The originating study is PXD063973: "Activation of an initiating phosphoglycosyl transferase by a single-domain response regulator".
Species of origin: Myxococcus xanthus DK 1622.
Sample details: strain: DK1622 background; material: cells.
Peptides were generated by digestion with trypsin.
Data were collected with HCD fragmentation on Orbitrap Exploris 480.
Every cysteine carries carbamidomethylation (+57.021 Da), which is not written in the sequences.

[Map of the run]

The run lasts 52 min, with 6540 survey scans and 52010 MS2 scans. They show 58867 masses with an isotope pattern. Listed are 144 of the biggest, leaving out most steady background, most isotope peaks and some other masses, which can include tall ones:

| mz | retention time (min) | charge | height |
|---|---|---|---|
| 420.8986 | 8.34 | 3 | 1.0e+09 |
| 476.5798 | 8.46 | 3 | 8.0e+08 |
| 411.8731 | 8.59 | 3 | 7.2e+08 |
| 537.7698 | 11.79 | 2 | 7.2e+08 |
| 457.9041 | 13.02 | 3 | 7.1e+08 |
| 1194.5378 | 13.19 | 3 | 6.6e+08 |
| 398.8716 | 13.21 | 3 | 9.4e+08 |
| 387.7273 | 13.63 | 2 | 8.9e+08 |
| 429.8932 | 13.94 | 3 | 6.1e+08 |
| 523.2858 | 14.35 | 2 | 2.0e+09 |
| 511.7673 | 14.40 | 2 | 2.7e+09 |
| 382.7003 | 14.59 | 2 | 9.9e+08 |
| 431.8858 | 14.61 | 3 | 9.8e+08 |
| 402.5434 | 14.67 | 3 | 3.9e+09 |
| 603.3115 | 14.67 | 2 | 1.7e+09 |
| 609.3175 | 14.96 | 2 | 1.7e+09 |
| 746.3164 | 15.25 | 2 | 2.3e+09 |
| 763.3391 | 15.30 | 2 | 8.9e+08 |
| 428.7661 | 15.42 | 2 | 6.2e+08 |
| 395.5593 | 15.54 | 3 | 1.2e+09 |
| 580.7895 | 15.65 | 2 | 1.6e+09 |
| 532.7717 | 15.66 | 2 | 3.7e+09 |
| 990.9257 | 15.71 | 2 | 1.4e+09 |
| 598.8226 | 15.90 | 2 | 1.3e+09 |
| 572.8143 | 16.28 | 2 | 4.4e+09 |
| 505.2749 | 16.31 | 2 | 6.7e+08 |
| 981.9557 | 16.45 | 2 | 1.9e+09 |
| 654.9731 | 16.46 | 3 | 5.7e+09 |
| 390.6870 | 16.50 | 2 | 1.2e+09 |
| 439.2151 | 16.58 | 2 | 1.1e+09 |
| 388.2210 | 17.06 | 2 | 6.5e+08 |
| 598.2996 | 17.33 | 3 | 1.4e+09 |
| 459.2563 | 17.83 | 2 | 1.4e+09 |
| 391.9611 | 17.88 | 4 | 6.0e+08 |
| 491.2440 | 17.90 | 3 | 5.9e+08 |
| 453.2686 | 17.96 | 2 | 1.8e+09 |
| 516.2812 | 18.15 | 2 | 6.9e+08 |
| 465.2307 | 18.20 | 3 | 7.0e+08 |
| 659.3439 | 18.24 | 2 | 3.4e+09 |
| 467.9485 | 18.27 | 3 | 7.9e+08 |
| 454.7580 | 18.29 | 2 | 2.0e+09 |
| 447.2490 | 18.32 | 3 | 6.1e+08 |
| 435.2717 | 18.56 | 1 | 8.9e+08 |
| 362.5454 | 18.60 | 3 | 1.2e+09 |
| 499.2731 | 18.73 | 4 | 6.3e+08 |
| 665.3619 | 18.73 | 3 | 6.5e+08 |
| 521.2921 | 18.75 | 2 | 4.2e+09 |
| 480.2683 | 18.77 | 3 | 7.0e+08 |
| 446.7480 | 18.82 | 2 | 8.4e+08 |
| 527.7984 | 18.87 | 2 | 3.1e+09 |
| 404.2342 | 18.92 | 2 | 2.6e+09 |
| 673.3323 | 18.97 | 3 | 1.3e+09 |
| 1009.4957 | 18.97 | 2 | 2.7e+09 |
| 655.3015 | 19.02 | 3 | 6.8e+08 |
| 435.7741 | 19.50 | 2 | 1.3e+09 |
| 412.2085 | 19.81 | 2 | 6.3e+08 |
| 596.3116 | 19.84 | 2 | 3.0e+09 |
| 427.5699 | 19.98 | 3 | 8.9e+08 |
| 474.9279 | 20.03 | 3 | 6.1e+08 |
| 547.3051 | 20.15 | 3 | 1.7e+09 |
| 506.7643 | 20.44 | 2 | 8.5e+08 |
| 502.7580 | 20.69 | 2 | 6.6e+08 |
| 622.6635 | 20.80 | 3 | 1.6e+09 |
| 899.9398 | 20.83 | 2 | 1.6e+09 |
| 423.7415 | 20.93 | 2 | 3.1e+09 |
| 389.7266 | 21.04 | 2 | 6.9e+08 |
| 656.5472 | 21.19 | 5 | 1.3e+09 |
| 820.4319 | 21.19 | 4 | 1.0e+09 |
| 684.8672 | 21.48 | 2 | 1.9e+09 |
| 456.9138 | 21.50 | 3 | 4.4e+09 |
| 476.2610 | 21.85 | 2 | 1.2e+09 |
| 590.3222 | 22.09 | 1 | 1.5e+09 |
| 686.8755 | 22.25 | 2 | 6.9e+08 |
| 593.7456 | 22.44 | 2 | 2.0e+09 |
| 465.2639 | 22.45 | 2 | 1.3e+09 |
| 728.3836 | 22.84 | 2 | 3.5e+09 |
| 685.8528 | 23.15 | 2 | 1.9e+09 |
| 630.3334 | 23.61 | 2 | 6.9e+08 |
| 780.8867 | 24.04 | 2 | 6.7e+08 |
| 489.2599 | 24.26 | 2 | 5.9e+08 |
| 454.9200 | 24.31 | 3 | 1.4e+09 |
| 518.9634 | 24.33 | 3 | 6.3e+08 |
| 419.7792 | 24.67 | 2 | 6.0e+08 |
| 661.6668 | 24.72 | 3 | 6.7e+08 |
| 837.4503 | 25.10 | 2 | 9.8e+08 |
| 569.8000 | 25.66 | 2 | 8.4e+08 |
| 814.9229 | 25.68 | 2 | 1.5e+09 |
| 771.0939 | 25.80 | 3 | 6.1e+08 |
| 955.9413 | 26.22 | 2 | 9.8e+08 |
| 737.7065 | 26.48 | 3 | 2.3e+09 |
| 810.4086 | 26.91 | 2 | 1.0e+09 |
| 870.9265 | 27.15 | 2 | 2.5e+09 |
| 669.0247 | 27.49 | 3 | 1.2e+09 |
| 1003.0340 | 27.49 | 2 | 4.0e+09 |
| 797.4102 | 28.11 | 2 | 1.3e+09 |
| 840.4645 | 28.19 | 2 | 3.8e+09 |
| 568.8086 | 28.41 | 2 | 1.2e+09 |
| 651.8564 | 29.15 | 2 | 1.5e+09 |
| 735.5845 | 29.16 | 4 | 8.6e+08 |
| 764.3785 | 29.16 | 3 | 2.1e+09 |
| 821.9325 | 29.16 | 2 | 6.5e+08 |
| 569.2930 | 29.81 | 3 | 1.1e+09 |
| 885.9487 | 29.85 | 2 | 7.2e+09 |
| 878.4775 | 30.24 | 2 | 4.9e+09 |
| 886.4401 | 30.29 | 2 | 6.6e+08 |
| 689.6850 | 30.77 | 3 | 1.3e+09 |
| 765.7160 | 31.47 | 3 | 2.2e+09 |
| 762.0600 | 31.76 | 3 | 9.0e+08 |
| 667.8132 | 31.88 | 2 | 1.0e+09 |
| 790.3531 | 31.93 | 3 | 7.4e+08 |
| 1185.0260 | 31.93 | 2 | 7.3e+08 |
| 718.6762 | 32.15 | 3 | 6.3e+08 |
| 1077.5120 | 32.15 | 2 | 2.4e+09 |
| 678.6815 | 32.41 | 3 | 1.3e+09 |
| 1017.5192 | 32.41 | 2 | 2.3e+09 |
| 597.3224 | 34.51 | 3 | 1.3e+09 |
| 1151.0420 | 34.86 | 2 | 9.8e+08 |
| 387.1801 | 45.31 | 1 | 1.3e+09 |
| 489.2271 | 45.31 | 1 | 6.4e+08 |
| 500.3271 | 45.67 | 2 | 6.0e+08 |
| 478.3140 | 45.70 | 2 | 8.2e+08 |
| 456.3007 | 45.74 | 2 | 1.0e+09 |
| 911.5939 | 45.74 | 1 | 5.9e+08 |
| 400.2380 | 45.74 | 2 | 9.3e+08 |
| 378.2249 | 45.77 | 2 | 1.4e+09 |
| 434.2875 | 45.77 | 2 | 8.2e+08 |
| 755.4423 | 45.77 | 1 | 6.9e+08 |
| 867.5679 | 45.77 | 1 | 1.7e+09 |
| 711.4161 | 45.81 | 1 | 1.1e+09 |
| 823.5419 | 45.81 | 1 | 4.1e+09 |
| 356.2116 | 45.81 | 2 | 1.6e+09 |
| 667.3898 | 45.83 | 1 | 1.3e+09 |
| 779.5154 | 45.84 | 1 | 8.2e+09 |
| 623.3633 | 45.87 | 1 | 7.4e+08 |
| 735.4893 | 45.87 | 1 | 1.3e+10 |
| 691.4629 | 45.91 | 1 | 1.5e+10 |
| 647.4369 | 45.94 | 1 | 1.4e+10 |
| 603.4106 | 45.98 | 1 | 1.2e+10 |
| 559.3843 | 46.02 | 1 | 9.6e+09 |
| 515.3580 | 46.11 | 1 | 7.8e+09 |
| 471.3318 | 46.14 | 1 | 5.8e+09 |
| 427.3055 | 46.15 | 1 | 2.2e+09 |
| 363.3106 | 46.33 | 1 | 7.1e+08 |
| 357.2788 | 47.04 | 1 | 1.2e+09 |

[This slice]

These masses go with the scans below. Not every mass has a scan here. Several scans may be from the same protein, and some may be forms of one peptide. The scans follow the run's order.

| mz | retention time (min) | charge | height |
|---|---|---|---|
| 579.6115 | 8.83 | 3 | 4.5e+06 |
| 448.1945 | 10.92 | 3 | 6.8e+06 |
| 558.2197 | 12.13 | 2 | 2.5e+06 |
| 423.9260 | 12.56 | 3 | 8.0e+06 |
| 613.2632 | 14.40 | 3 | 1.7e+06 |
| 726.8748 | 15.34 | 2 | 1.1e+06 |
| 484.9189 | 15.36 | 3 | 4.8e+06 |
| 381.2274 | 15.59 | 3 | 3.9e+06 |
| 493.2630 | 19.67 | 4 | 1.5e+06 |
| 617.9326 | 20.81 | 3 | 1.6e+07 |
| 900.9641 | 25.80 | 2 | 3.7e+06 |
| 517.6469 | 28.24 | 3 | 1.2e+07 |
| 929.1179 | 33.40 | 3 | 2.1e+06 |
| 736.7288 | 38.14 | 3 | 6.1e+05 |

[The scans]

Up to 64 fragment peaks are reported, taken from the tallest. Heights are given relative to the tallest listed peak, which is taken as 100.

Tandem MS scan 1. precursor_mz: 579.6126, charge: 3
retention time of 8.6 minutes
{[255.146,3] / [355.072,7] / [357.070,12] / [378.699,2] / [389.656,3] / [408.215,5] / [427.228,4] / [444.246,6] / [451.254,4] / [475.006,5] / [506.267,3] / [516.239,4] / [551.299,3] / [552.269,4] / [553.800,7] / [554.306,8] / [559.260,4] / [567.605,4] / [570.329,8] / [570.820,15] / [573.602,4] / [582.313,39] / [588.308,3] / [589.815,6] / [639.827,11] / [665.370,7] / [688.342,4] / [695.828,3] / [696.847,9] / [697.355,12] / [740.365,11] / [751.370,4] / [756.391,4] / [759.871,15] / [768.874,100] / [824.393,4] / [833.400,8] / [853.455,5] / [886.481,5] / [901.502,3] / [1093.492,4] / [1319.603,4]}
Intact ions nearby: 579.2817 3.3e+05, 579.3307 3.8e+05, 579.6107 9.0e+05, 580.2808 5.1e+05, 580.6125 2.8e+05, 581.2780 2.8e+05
Peptide call: AEGSNDGPRPPAGSPEAK
Match probability: 0.99
Protein: Iron compound ABC transporter, periplasmic iron compound-binding protein (MXAN_6000, Q1CZN8)
Peak annotations: {"y8++": 378.699, "y9++": 427.228, "y4+": 444.246, "y11++": 553.800, "y11++ M+1": 554.306, "parent-H2O+++": 573.602, "y12++": 582.313, "y6+": 588.308, "y13++": 639.827, "y14-NH3++": 688.342, "b15++": 695.828, "y14++": 696.847, "y14++ M+1": 697.355, "y15++": 740.365, "y8+": 756.391, "y16-H2O++": 759.871, "y16++": 768.874, "y17-H2O++": 824.393, "y17++": 833.400, "y9+": 853.455}

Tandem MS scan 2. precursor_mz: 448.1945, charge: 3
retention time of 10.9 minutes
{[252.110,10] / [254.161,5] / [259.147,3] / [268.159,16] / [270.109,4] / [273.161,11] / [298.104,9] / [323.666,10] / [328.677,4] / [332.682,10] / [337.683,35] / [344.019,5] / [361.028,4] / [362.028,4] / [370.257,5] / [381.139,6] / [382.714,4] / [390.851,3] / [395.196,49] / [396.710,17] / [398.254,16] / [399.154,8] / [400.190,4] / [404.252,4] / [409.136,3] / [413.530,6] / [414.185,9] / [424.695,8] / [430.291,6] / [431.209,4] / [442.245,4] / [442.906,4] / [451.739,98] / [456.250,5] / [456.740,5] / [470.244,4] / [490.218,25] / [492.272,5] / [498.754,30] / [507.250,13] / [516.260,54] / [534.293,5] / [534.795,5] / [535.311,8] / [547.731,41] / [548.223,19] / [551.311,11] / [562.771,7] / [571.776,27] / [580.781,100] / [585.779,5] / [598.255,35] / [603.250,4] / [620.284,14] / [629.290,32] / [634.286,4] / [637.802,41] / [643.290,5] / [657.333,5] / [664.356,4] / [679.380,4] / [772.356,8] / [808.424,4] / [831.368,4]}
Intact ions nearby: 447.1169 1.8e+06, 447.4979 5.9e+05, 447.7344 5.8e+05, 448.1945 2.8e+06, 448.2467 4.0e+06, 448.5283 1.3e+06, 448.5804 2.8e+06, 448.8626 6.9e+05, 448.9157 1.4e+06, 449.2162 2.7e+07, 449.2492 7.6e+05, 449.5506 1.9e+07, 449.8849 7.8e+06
Peptide call: FTDMSDEDRAR
Match probability: 0.99
Protein: PilZ domain-containing protein (MXAN_4567, Q1D3N8)
Peak annotations: {"y4++": 259.147, "y5++": 323.666, "y7++": 424.695, "y8++": 490.218, "y9++": 547.731, "y10++": 598.255, "y7-NH3+": 831.368}
Likely also present: RAAVHEQFGVTK, 3+, precursor 448.25. Ions: b4+ 398.254, y4+ 404.252, b5+ 535.311, b6+ 664.356, y6+ 679.380, y7+ 808.424

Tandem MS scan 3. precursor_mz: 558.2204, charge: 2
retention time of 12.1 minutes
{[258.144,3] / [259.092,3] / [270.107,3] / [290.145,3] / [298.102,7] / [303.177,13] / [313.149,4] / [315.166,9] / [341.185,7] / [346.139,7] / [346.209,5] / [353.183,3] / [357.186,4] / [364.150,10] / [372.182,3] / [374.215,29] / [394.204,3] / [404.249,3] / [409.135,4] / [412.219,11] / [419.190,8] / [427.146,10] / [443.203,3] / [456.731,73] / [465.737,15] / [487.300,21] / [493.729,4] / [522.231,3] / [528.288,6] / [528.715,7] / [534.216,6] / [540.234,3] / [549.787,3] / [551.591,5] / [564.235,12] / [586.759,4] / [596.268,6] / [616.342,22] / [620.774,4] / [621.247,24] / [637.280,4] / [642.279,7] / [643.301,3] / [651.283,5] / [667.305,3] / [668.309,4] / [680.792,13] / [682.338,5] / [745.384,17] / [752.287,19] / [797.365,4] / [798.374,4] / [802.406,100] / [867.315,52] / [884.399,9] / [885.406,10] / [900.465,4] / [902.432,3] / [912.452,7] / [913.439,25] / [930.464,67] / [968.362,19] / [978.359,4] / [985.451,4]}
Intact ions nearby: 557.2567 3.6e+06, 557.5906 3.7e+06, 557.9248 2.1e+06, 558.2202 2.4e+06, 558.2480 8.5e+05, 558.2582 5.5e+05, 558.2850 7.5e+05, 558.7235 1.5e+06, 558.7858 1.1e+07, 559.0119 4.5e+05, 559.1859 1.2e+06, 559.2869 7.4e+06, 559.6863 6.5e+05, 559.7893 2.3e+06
Peptide call: FTDMSDEDR
Match probability: 0.99
Protein: PilZ domain-containing protein (MXAN_4567, Q1D3N8)
Peak annotations: {"y2+": 290.145, "b3-H2O+": 346.139, "b3+": 364.150, "y3+": 419.190, "y4+": 534.216, "y5+": 621.247, "y6+": 752.287, "y7+": 867.315, "y8+": 968.362}
Likely also present: SVQGEELAQR, 2+, precursor 558.79. Ions: y2+ 303.177, b3+ 315.166, y3+ 374.215, y4+ 487.300, y5+ 616.342, y6+ 745.384, y7+ 802.406, y8+ 930.464

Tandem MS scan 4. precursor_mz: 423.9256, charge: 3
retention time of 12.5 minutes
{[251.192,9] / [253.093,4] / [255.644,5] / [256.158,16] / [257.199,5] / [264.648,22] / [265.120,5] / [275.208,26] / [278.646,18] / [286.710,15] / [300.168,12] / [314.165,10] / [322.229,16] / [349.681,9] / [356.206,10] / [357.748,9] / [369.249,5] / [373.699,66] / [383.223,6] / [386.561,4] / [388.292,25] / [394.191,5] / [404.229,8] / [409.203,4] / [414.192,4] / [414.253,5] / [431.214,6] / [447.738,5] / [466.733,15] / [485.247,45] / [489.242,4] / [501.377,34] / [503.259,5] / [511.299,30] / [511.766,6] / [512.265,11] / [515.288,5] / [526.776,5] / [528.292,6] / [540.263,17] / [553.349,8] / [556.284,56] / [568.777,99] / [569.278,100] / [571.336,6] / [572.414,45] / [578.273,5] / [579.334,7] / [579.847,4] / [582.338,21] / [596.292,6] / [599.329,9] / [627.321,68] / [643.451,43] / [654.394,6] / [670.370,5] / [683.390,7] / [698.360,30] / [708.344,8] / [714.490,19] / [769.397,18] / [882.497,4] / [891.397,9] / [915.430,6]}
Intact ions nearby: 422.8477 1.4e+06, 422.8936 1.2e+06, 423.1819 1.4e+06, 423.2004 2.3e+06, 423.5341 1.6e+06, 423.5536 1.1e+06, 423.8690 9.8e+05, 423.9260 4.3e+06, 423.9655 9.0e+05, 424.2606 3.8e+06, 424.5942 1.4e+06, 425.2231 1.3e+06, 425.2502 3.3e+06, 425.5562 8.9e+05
Peptide call: ARQEAAAALLKK
Match probability: 0.99
Protein: Iron compound ABC transporter, periplasmic iron compound-binding protein (MXAN_6000, Q1CZN8)
Peak annotations: {"y4++": 251.192, "y2-H2O+": 257.199, "y2+": 275.208, "b5++": 278.646, "y5++": 286.710, "b6++": 314.165, "y6++": 322.229, "b7++": 349.681, "b3+": 356.206, "y7++": 357.748, "int AALL": 369.249, "y3+": 388.292, "b4+": 485.247, "y4+": 501.377, "a5+": 528.292, "b5+": 556.284, "y5+": 572.414, "a6+": 599.329, "b6+": 627.321, "y6+": 643.451, "b7+": 698.360, "y7+": 714.490, "b8+": 769.397}

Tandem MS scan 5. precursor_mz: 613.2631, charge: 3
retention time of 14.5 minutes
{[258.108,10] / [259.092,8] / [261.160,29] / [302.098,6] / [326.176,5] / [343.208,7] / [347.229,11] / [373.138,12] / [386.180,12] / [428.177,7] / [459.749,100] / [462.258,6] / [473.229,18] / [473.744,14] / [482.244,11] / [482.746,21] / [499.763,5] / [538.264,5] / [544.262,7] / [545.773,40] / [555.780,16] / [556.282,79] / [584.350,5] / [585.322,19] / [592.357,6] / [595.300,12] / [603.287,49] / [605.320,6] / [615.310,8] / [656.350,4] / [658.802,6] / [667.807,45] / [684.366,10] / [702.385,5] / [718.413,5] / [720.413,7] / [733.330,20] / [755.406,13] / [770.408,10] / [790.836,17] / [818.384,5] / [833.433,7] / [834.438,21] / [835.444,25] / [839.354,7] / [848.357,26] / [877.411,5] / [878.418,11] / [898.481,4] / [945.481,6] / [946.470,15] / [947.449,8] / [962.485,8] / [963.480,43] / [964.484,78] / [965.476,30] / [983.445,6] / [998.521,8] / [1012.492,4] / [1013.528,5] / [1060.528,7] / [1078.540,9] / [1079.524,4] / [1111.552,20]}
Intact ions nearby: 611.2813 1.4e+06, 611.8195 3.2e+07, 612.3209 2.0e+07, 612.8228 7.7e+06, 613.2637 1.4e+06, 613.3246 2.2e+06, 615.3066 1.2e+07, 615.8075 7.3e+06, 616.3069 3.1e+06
Peptide call: AADDMEN[+0.9840]GDPAAYANRR
Match probability: 0.90
Protein: PilZ domain-containing protein (MXAN_4567, Q1D3N8)
Peak annotations: {"b3+": 258.108, "int ADD": 302.098, "b4+": 373.138, "y8++": 459.749, "y10++": 545.773, "y11++": 603.287, "y12-H2O++": 658.802, "y12++": 667.807, "y13++": 733.330, "y14++": 790.836, "y15-H2O++": 839.354, "y15++": 848.357}

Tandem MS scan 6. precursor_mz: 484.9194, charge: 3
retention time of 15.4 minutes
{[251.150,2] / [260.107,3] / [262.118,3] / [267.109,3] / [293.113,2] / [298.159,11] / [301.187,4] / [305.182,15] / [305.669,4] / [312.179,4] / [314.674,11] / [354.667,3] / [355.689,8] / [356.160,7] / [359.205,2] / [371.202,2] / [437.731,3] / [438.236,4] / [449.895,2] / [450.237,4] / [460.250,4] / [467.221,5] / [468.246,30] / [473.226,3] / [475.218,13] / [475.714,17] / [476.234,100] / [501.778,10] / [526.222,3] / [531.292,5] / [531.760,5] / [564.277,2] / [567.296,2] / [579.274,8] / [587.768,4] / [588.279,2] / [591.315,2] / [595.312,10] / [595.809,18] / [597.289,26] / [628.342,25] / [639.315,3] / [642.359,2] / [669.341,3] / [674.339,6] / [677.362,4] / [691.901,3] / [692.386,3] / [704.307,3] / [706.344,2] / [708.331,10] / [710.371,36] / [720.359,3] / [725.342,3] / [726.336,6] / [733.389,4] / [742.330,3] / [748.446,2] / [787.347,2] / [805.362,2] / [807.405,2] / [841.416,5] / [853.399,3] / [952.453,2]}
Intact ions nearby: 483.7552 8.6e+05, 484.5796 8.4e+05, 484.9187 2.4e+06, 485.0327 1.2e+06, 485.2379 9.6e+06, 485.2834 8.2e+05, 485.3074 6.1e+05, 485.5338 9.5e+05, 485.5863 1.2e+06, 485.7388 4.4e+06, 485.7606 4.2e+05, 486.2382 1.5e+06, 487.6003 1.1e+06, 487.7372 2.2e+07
Peptide call: HETGTLSVPATPSR
Match probability: 0.99
Protein: Iron compound ABC transporter, periplasmic iron compound-binding protein (MXAN_6000, Q1CZN8)
Peak annotations: {"b2+": 267.109, "y6-H2O++": 305.669, "y6++": 314.674, "b7-H2O++": 354.667, "y7-NH3++": 355.689, "y3+": 359.205, "y4+": 460.250, "b5+": 526.222, "y5+": 531.292, "y6+": 628.342, "b6+": 639.315, "b7-H2O+": 708.331, "y7-NH3+": 710.371, "b7+": 726.336, "b8-H2O+": 807.405}
Likely also present: QMLEYGTK, 2+, precursor 485.24. Ions: b2+ 260.107, y3+ 305.182, y4+ 468.246, y5+ 597.289, y7+ 841.416

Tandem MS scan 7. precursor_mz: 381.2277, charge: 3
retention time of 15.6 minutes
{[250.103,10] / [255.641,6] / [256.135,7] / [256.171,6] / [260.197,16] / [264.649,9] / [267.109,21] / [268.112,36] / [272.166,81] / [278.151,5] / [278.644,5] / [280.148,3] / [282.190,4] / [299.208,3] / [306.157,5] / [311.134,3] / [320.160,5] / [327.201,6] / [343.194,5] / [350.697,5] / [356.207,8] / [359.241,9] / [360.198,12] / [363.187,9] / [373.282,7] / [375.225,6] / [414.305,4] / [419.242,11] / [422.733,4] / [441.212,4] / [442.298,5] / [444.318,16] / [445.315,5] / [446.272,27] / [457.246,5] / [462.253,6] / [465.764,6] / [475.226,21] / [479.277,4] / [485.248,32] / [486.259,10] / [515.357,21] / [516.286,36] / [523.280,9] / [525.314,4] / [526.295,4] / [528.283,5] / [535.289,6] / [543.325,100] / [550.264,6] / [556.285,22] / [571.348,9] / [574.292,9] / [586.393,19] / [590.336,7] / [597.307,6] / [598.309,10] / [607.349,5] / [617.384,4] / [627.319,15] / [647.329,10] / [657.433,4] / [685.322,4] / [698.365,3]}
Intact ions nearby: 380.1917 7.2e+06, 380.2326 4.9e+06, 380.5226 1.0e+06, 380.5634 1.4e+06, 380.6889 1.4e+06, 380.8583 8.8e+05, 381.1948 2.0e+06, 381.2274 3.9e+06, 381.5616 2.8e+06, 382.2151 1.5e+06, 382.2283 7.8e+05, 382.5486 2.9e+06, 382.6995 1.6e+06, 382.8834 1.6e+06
Compared with scan 4, this peptide measures about 128.09 Da lighter. Recurring here: scan 4's b3+, b4+, b5+, b5++, b6+ and b7+. Moved by the same mass: scan 4's y3+ to 260.197 (y2+ here), y4+ to 373.282 (y3+ here), y5+ to 444.318 (y4+ here), y6+ to 515.357 (y5+ here), y7+ to 586.393 (y6+ here).
Peptide call: ARQEAAAALLK
Match probability: 0.99
Protein: Iron compound ABC transporter, periplasmic iron compound-binding protein (MXAN_6000, Q1CZN8)
Peak annotations: {"y2+": 260.197, "b5++": 278.644, "int AAAL": 327.201, "b3+": 356.207, "y3+": 373.282, "parent-H2O+++": 375.225, "y4+": 444.318, "b4+": 485.248, "y5+": 515.357, "b5+": 556.285, "y6+": 586.393, "b6+": 627.319, "y7+": 657.433, "b7+": 698.365}
Likely also present: KLSIEVDNAR, 3+, precursor 382.22. Ions: y3+ 360.198, y4+ 475.226, b5+ 571.348, y5+ 574.292

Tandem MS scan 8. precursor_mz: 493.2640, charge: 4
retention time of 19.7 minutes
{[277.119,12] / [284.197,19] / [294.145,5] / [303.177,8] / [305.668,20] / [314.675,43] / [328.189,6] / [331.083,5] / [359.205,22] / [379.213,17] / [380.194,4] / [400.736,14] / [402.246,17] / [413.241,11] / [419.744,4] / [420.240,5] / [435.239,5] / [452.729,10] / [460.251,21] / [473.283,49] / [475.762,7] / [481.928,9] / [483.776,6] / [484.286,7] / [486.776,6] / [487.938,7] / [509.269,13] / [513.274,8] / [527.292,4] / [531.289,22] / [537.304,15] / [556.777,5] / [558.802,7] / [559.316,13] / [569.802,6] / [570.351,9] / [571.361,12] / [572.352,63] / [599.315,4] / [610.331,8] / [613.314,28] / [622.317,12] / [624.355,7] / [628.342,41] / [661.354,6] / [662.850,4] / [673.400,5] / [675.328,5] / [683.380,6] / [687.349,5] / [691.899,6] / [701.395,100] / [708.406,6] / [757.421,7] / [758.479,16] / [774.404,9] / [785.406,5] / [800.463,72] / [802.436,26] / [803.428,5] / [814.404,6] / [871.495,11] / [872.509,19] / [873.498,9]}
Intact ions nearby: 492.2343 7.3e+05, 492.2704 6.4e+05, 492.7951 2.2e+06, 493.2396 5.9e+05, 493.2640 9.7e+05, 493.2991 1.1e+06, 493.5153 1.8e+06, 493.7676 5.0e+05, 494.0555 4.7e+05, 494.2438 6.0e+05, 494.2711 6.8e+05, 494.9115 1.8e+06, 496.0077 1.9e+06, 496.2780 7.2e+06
Relative to scan 6, this peptide measures about 517.29 Da heavier. The peaks in common include that scan's y3+, y4+, y5+, y6+ and y6++.
Peptide call: FELKHETGTLSVPATPSR
Match probability: 0.90
Protein: Iron compound ABC transporter, periplasmic iron compound-binding protein (MXAN_6000, Q1CZN8)
Peak annotations: {"b2+": 277.119, "y6-H2O++": 305.668, "y6++": 314.675, "y3+": 359.205, "y4+": 460.251, "y5-H2O+": 513.274, "y5+": 531.289, "b10-H2O++": 569.802, "b17+++": 599.315, "y6-H2O+": 610.331, "b11-H2O++": 613.314, "b11++": 622.317, "y6+": 628.342, "b12-H2O++": 662.850}

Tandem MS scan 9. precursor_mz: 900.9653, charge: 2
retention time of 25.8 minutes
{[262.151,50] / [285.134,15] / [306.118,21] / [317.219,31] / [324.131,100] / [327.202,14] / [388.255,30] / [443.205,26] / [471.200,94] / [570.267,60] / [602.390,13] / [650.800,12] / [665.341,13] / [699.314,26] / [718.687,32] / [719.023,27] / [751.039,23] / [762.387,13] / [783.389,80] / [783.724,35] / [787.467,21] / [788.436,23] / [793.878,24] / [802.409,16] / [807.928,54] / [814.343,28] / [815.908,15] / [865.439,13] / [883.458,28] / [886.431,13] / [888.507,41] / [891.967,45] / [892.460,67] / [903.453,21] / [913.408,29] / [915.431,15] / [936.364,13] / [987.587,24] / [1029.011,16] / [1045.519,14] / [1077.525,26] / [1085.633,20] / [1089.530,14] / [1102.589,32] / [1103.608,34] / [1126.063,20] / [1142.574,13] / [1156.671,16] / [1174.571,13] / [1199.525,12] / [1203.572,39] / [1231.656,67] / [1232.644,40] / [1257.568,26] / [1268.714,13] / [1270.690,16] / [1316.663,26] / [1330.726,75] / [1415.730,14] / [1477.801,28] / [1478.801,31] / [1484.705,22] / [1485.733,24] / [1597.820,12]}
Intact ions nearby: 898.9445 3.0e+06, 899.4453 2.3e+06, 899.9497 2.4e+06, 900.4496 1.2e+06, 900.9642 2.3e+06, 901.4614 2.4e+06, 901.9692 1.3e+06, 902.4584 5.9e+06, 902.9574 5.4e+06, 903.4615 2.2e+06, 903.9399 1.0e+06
Peptide call: ADHFVEDVTGQTLALGK
Match probability: 0.90
Protein: Iron compound ABC transporter, periplasmic iron compound-binding protein (MXAN_6000, Q1CZN8)
Peak annotations: {"int HF": 285.134, "b3-H2O+": 306.118, "y3+": 317.219, "b3+": 324.131, "y4+": 388.255, "a4+": 443.205, "b4+": 471.200, "b5+": 570.267, "y6+": 602.390, "b12++": 650.800, "b6+": 699.314, "y8+": 787.467, "y15++": 807.928, "b7+": 814.343, "y16++": 865.439, "y9+": 888.507, "parent-H2O++": 891.967, "parent-NH3++": 892.460, "b8+": 913.408, "y10+": 987.587, "b11+": 1199.525, "y12+": 1231.656, "y13+": 1330.726, "y14+": 1477.801, "y14+ M+1": 1478.801, "b14+": 1484.705, "y15-NH3+": 1597.820}

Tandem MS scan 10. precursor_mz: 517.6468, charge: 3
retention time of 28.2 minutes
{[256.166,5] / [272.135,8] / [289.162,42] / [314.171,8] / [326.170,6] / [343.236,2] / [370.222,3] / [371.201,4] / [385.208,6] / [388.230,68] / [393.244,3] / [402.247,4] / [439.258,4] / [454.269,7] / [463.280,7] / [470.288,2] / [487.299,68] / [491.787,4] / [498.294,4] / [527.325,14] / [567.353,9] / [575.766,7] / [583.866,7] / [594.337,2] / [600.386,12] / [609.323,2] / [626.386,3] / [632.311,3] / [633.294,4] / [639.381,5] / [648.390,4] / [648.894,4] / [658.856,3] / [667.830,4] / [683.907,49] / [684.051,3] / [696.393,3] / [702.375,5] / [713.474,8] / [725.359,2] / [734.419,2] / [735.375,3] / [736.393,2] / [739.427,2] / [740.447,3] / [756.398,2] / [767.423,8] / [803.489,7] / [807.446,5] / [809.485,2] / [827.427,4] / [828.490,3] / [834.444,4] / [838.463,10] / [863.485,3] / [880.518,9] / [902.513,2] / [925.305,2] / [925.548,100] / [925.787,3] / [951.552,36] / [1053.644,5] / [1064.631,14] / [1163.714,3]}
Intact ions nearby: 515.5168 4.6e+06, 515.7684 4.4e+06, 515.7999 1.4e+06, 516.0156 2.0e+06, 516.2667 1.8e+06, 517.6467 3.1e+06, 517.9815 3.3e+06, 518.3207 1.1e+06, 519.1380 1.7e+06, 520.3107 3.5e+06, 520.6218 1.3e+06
Peptide call: ALAELKPDLIVVGGR
Match probability: 0.99
Protein: Iron compound ABC transporter, periplasmic iron compound-binding protein (MXAN_6000, Q1CZN8)
Peak annotations: {"b3+": 256.166, "y3-NH3+": 272.135, "y3+": 289.162, "int LAE": 314.171, "int PDL": 326.170, "y4-H2O+": 370.222, "y4-NH3+": 371.201, "b4+": 385.208, "y4+": 388.230, "int PDLI": 439.258, "y9-H2O++": 454.269, "y9++": 463.280, "y5+": 487.299, "b5+": 498.294, "y10++": 527.325, "y11++": 583.866, "y6+": 600.386, "b6+": 626.386, "y12-H2O++": 639.381, "y12++": 648.390, "y12++ M+1": 648.894, "y13++": 683.907, "y7+": 713.474, "y14++": 740.447, "y8+": 828.490, "b8+": 838.463, "y9+": 925.548, "b9+": 951.552, "y10+": 1053.644, "b10+": 1064.631, "b11+": 1163.714}

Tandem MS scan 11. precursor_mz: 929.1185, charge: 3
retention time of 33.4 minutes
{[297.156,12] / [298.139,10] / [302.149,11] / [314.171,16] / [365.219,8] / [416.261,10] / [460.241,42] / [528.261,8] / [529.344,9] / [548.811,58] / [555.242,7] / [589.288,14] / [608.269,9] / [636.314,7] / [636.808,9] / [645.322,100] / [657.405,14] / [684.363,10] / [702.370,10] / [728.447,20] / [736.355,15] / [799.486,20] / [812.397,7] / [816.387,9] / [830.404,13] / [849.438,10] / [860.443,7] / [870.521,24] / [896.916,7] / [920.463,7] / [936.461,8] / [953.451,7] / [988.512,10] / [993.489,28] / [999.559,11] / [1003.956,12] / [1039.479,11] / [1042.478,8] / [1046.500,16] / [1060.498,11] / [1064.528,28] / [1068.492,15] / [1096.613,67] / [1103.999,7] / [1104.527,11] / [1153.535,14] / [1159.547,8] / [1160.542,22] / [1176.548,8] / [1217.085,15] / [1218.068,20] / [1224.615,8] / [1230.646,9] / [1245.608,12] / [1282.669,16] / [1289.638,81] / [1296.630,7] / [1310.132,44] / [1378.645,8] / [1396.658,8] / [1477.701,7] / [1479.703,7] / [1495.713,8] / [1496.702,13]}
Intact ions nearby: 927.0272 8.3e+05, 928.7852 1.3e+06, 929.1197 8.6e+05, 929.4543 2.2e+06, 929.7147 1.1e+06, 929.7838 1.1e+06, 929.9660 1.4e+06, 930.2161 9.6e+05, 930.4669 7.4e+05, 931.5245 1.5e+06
Peptide call: ATFPATLSAYNSN[+0.9840]GVPQAGSLFEPDTK with an M+1 precursor
Match probability: 0.75
Could also be: ATFPATLSAYN[+0.9840]SNGVPQAGSLFEPDTK with an M+1 precursor 0.15
Protein: Iron compound ABC transporter, periplasmic iron compound-binding protein (MXAN_6000, Q1CZN8)
Peak annotations for the leading candidate: {"int PQA": 297.156, "b3-H2O+": 302.149, "y4+": 460.241, "b6+": 589.288, "y12-H2O++": 636.314, "y12-NH3++": 636.808, "y12++": 645.322, "b7-H2O+": 684.363, "b7+": 702.370, "y6+": 736.355, "y7+": 849.438, "b9+": 860.443, "y8+": 936.461, "y9+": 993.489, "y10-H2O+": 1046.500, "y10+": 1064.528, "y12+": 1289.638, "b14-H2O+": 1378.645, "b14+": 1396.658, "b15-H2O+": 1477.701, "b15+": 1495.713}

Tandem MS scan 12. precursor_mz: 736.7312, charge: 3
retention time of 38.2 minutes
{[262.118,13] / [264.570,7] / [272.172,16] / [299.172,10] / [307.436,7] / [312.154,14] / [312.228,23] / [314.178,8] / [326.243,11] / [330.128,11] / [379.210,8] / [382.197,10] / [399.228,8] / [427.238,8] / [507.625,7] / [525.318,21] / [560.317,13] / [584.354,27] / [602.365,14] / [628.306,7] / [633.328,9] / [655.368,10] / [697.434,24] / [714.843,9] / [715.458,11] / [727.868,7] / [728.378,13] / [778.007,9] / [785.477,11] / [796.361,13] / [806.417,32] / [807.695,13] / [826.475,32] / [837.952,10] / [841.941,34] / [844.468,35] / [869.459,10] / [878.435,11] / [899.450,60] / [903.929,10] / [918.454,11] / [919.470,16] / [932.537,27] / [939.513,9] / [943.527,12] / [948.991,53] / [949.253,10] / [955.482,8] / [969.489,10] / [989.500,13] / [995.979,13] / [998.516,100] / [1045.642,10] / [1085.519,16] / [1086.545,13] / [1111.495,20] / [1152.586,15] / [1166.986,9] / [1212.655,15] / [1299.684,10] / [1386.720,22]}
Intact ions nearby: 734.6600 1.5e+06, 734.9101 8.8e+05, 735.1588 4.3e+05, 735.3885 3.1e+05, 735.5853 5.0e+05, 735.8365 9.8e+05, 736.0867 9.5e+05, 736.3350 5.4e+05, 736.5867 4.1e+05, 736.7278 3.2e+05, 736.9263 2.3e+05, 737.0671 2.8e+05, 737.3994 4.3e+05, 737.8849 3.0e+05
Peptide call: unidentified

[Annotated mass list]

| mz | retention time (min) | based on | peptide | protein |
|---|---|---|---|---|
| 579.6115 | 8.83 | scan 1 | AEGSNDGPRPPAGSPEAK | Iron compound ABC transporter, periplasmic iron compound-binding protein (Q1CZN8) |
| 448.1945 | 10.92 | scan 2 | FTDMSDEDRAR | PilZ domain-containing protein (Q1D3N8) |
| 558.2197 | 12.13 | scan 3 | FTDMSDEDR | PilZ domain-containing protein (Q1D3N8) |
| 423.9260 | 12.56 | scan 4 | ARQEAAAALLKK | Iron compound ABC transporter, periplasmic iron compound-binding protein (Q1CZN8) |
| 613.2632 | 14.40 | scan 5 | AADDMEN[+0.9840]GDPAAYANRR | PilZ domain-containing protein (Q1D3N8) |
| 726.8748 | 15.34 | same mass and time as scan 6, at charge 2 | HETGTLSVPATPSR | Iron compound ABC transporter, periplasmic iron compound-binding protein (Q1CZN8) |
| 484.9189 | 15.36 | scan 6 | HETGTLSVPATPSR | Iron compound ABC transporter, periplasmic iron compound-binding protein (Q1CZN8) |
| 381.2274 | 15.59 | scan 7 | ARQEAAAALLK | Iron compound ABC transporter, periplasmic iron compound-binding protein (Q1CZN8) |
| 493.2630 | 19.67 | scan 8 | FELKHETGTLSVPATPSR | Iron compound ABC transporter, periplasmic iron compound-binding protein (Q1CZN8) |
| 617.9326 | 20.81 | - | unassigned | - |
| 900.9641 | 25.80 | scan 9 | ADHFVEDVTGQTLALGK | Iron compound ABC transporter, periplasmic iron compound-binding protein (Q1CZN8) |
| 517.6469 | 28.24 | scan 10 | ALAELKPDLIVVGGR | Iron compound ABC transporter, periplasmic iron compound-binding protein (Q1CZN8) |
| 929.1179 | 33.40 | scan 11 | ATFPATLSAYNSN[+0.9840]GVPQAGSLFEPDTK with an M+1 precursor (uncertain) | Iron compound ABC transporter, periplasmic iron compound-binding protein (Q1CZN8) |
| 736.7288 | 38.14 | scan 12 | unassigned | - |

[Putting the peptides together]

- Scans 1, 4, 6, 7, 8, 9, 10 and 11: 8 peptides of Iron compound ABC transporter, periplasmic iron compound-binding protein (MXAN_6000, Q1CZN8). These scans cover residues 26-43, 68-109, 130-146 and 212-241 of its 318 residues.
- Scans 2, 3 and 5: 3 peptides of PilZ domain-containing protein (MXAN_4567, Q1D3N8). These scans cover residues 26-42 and 122-132 of its 142 residues.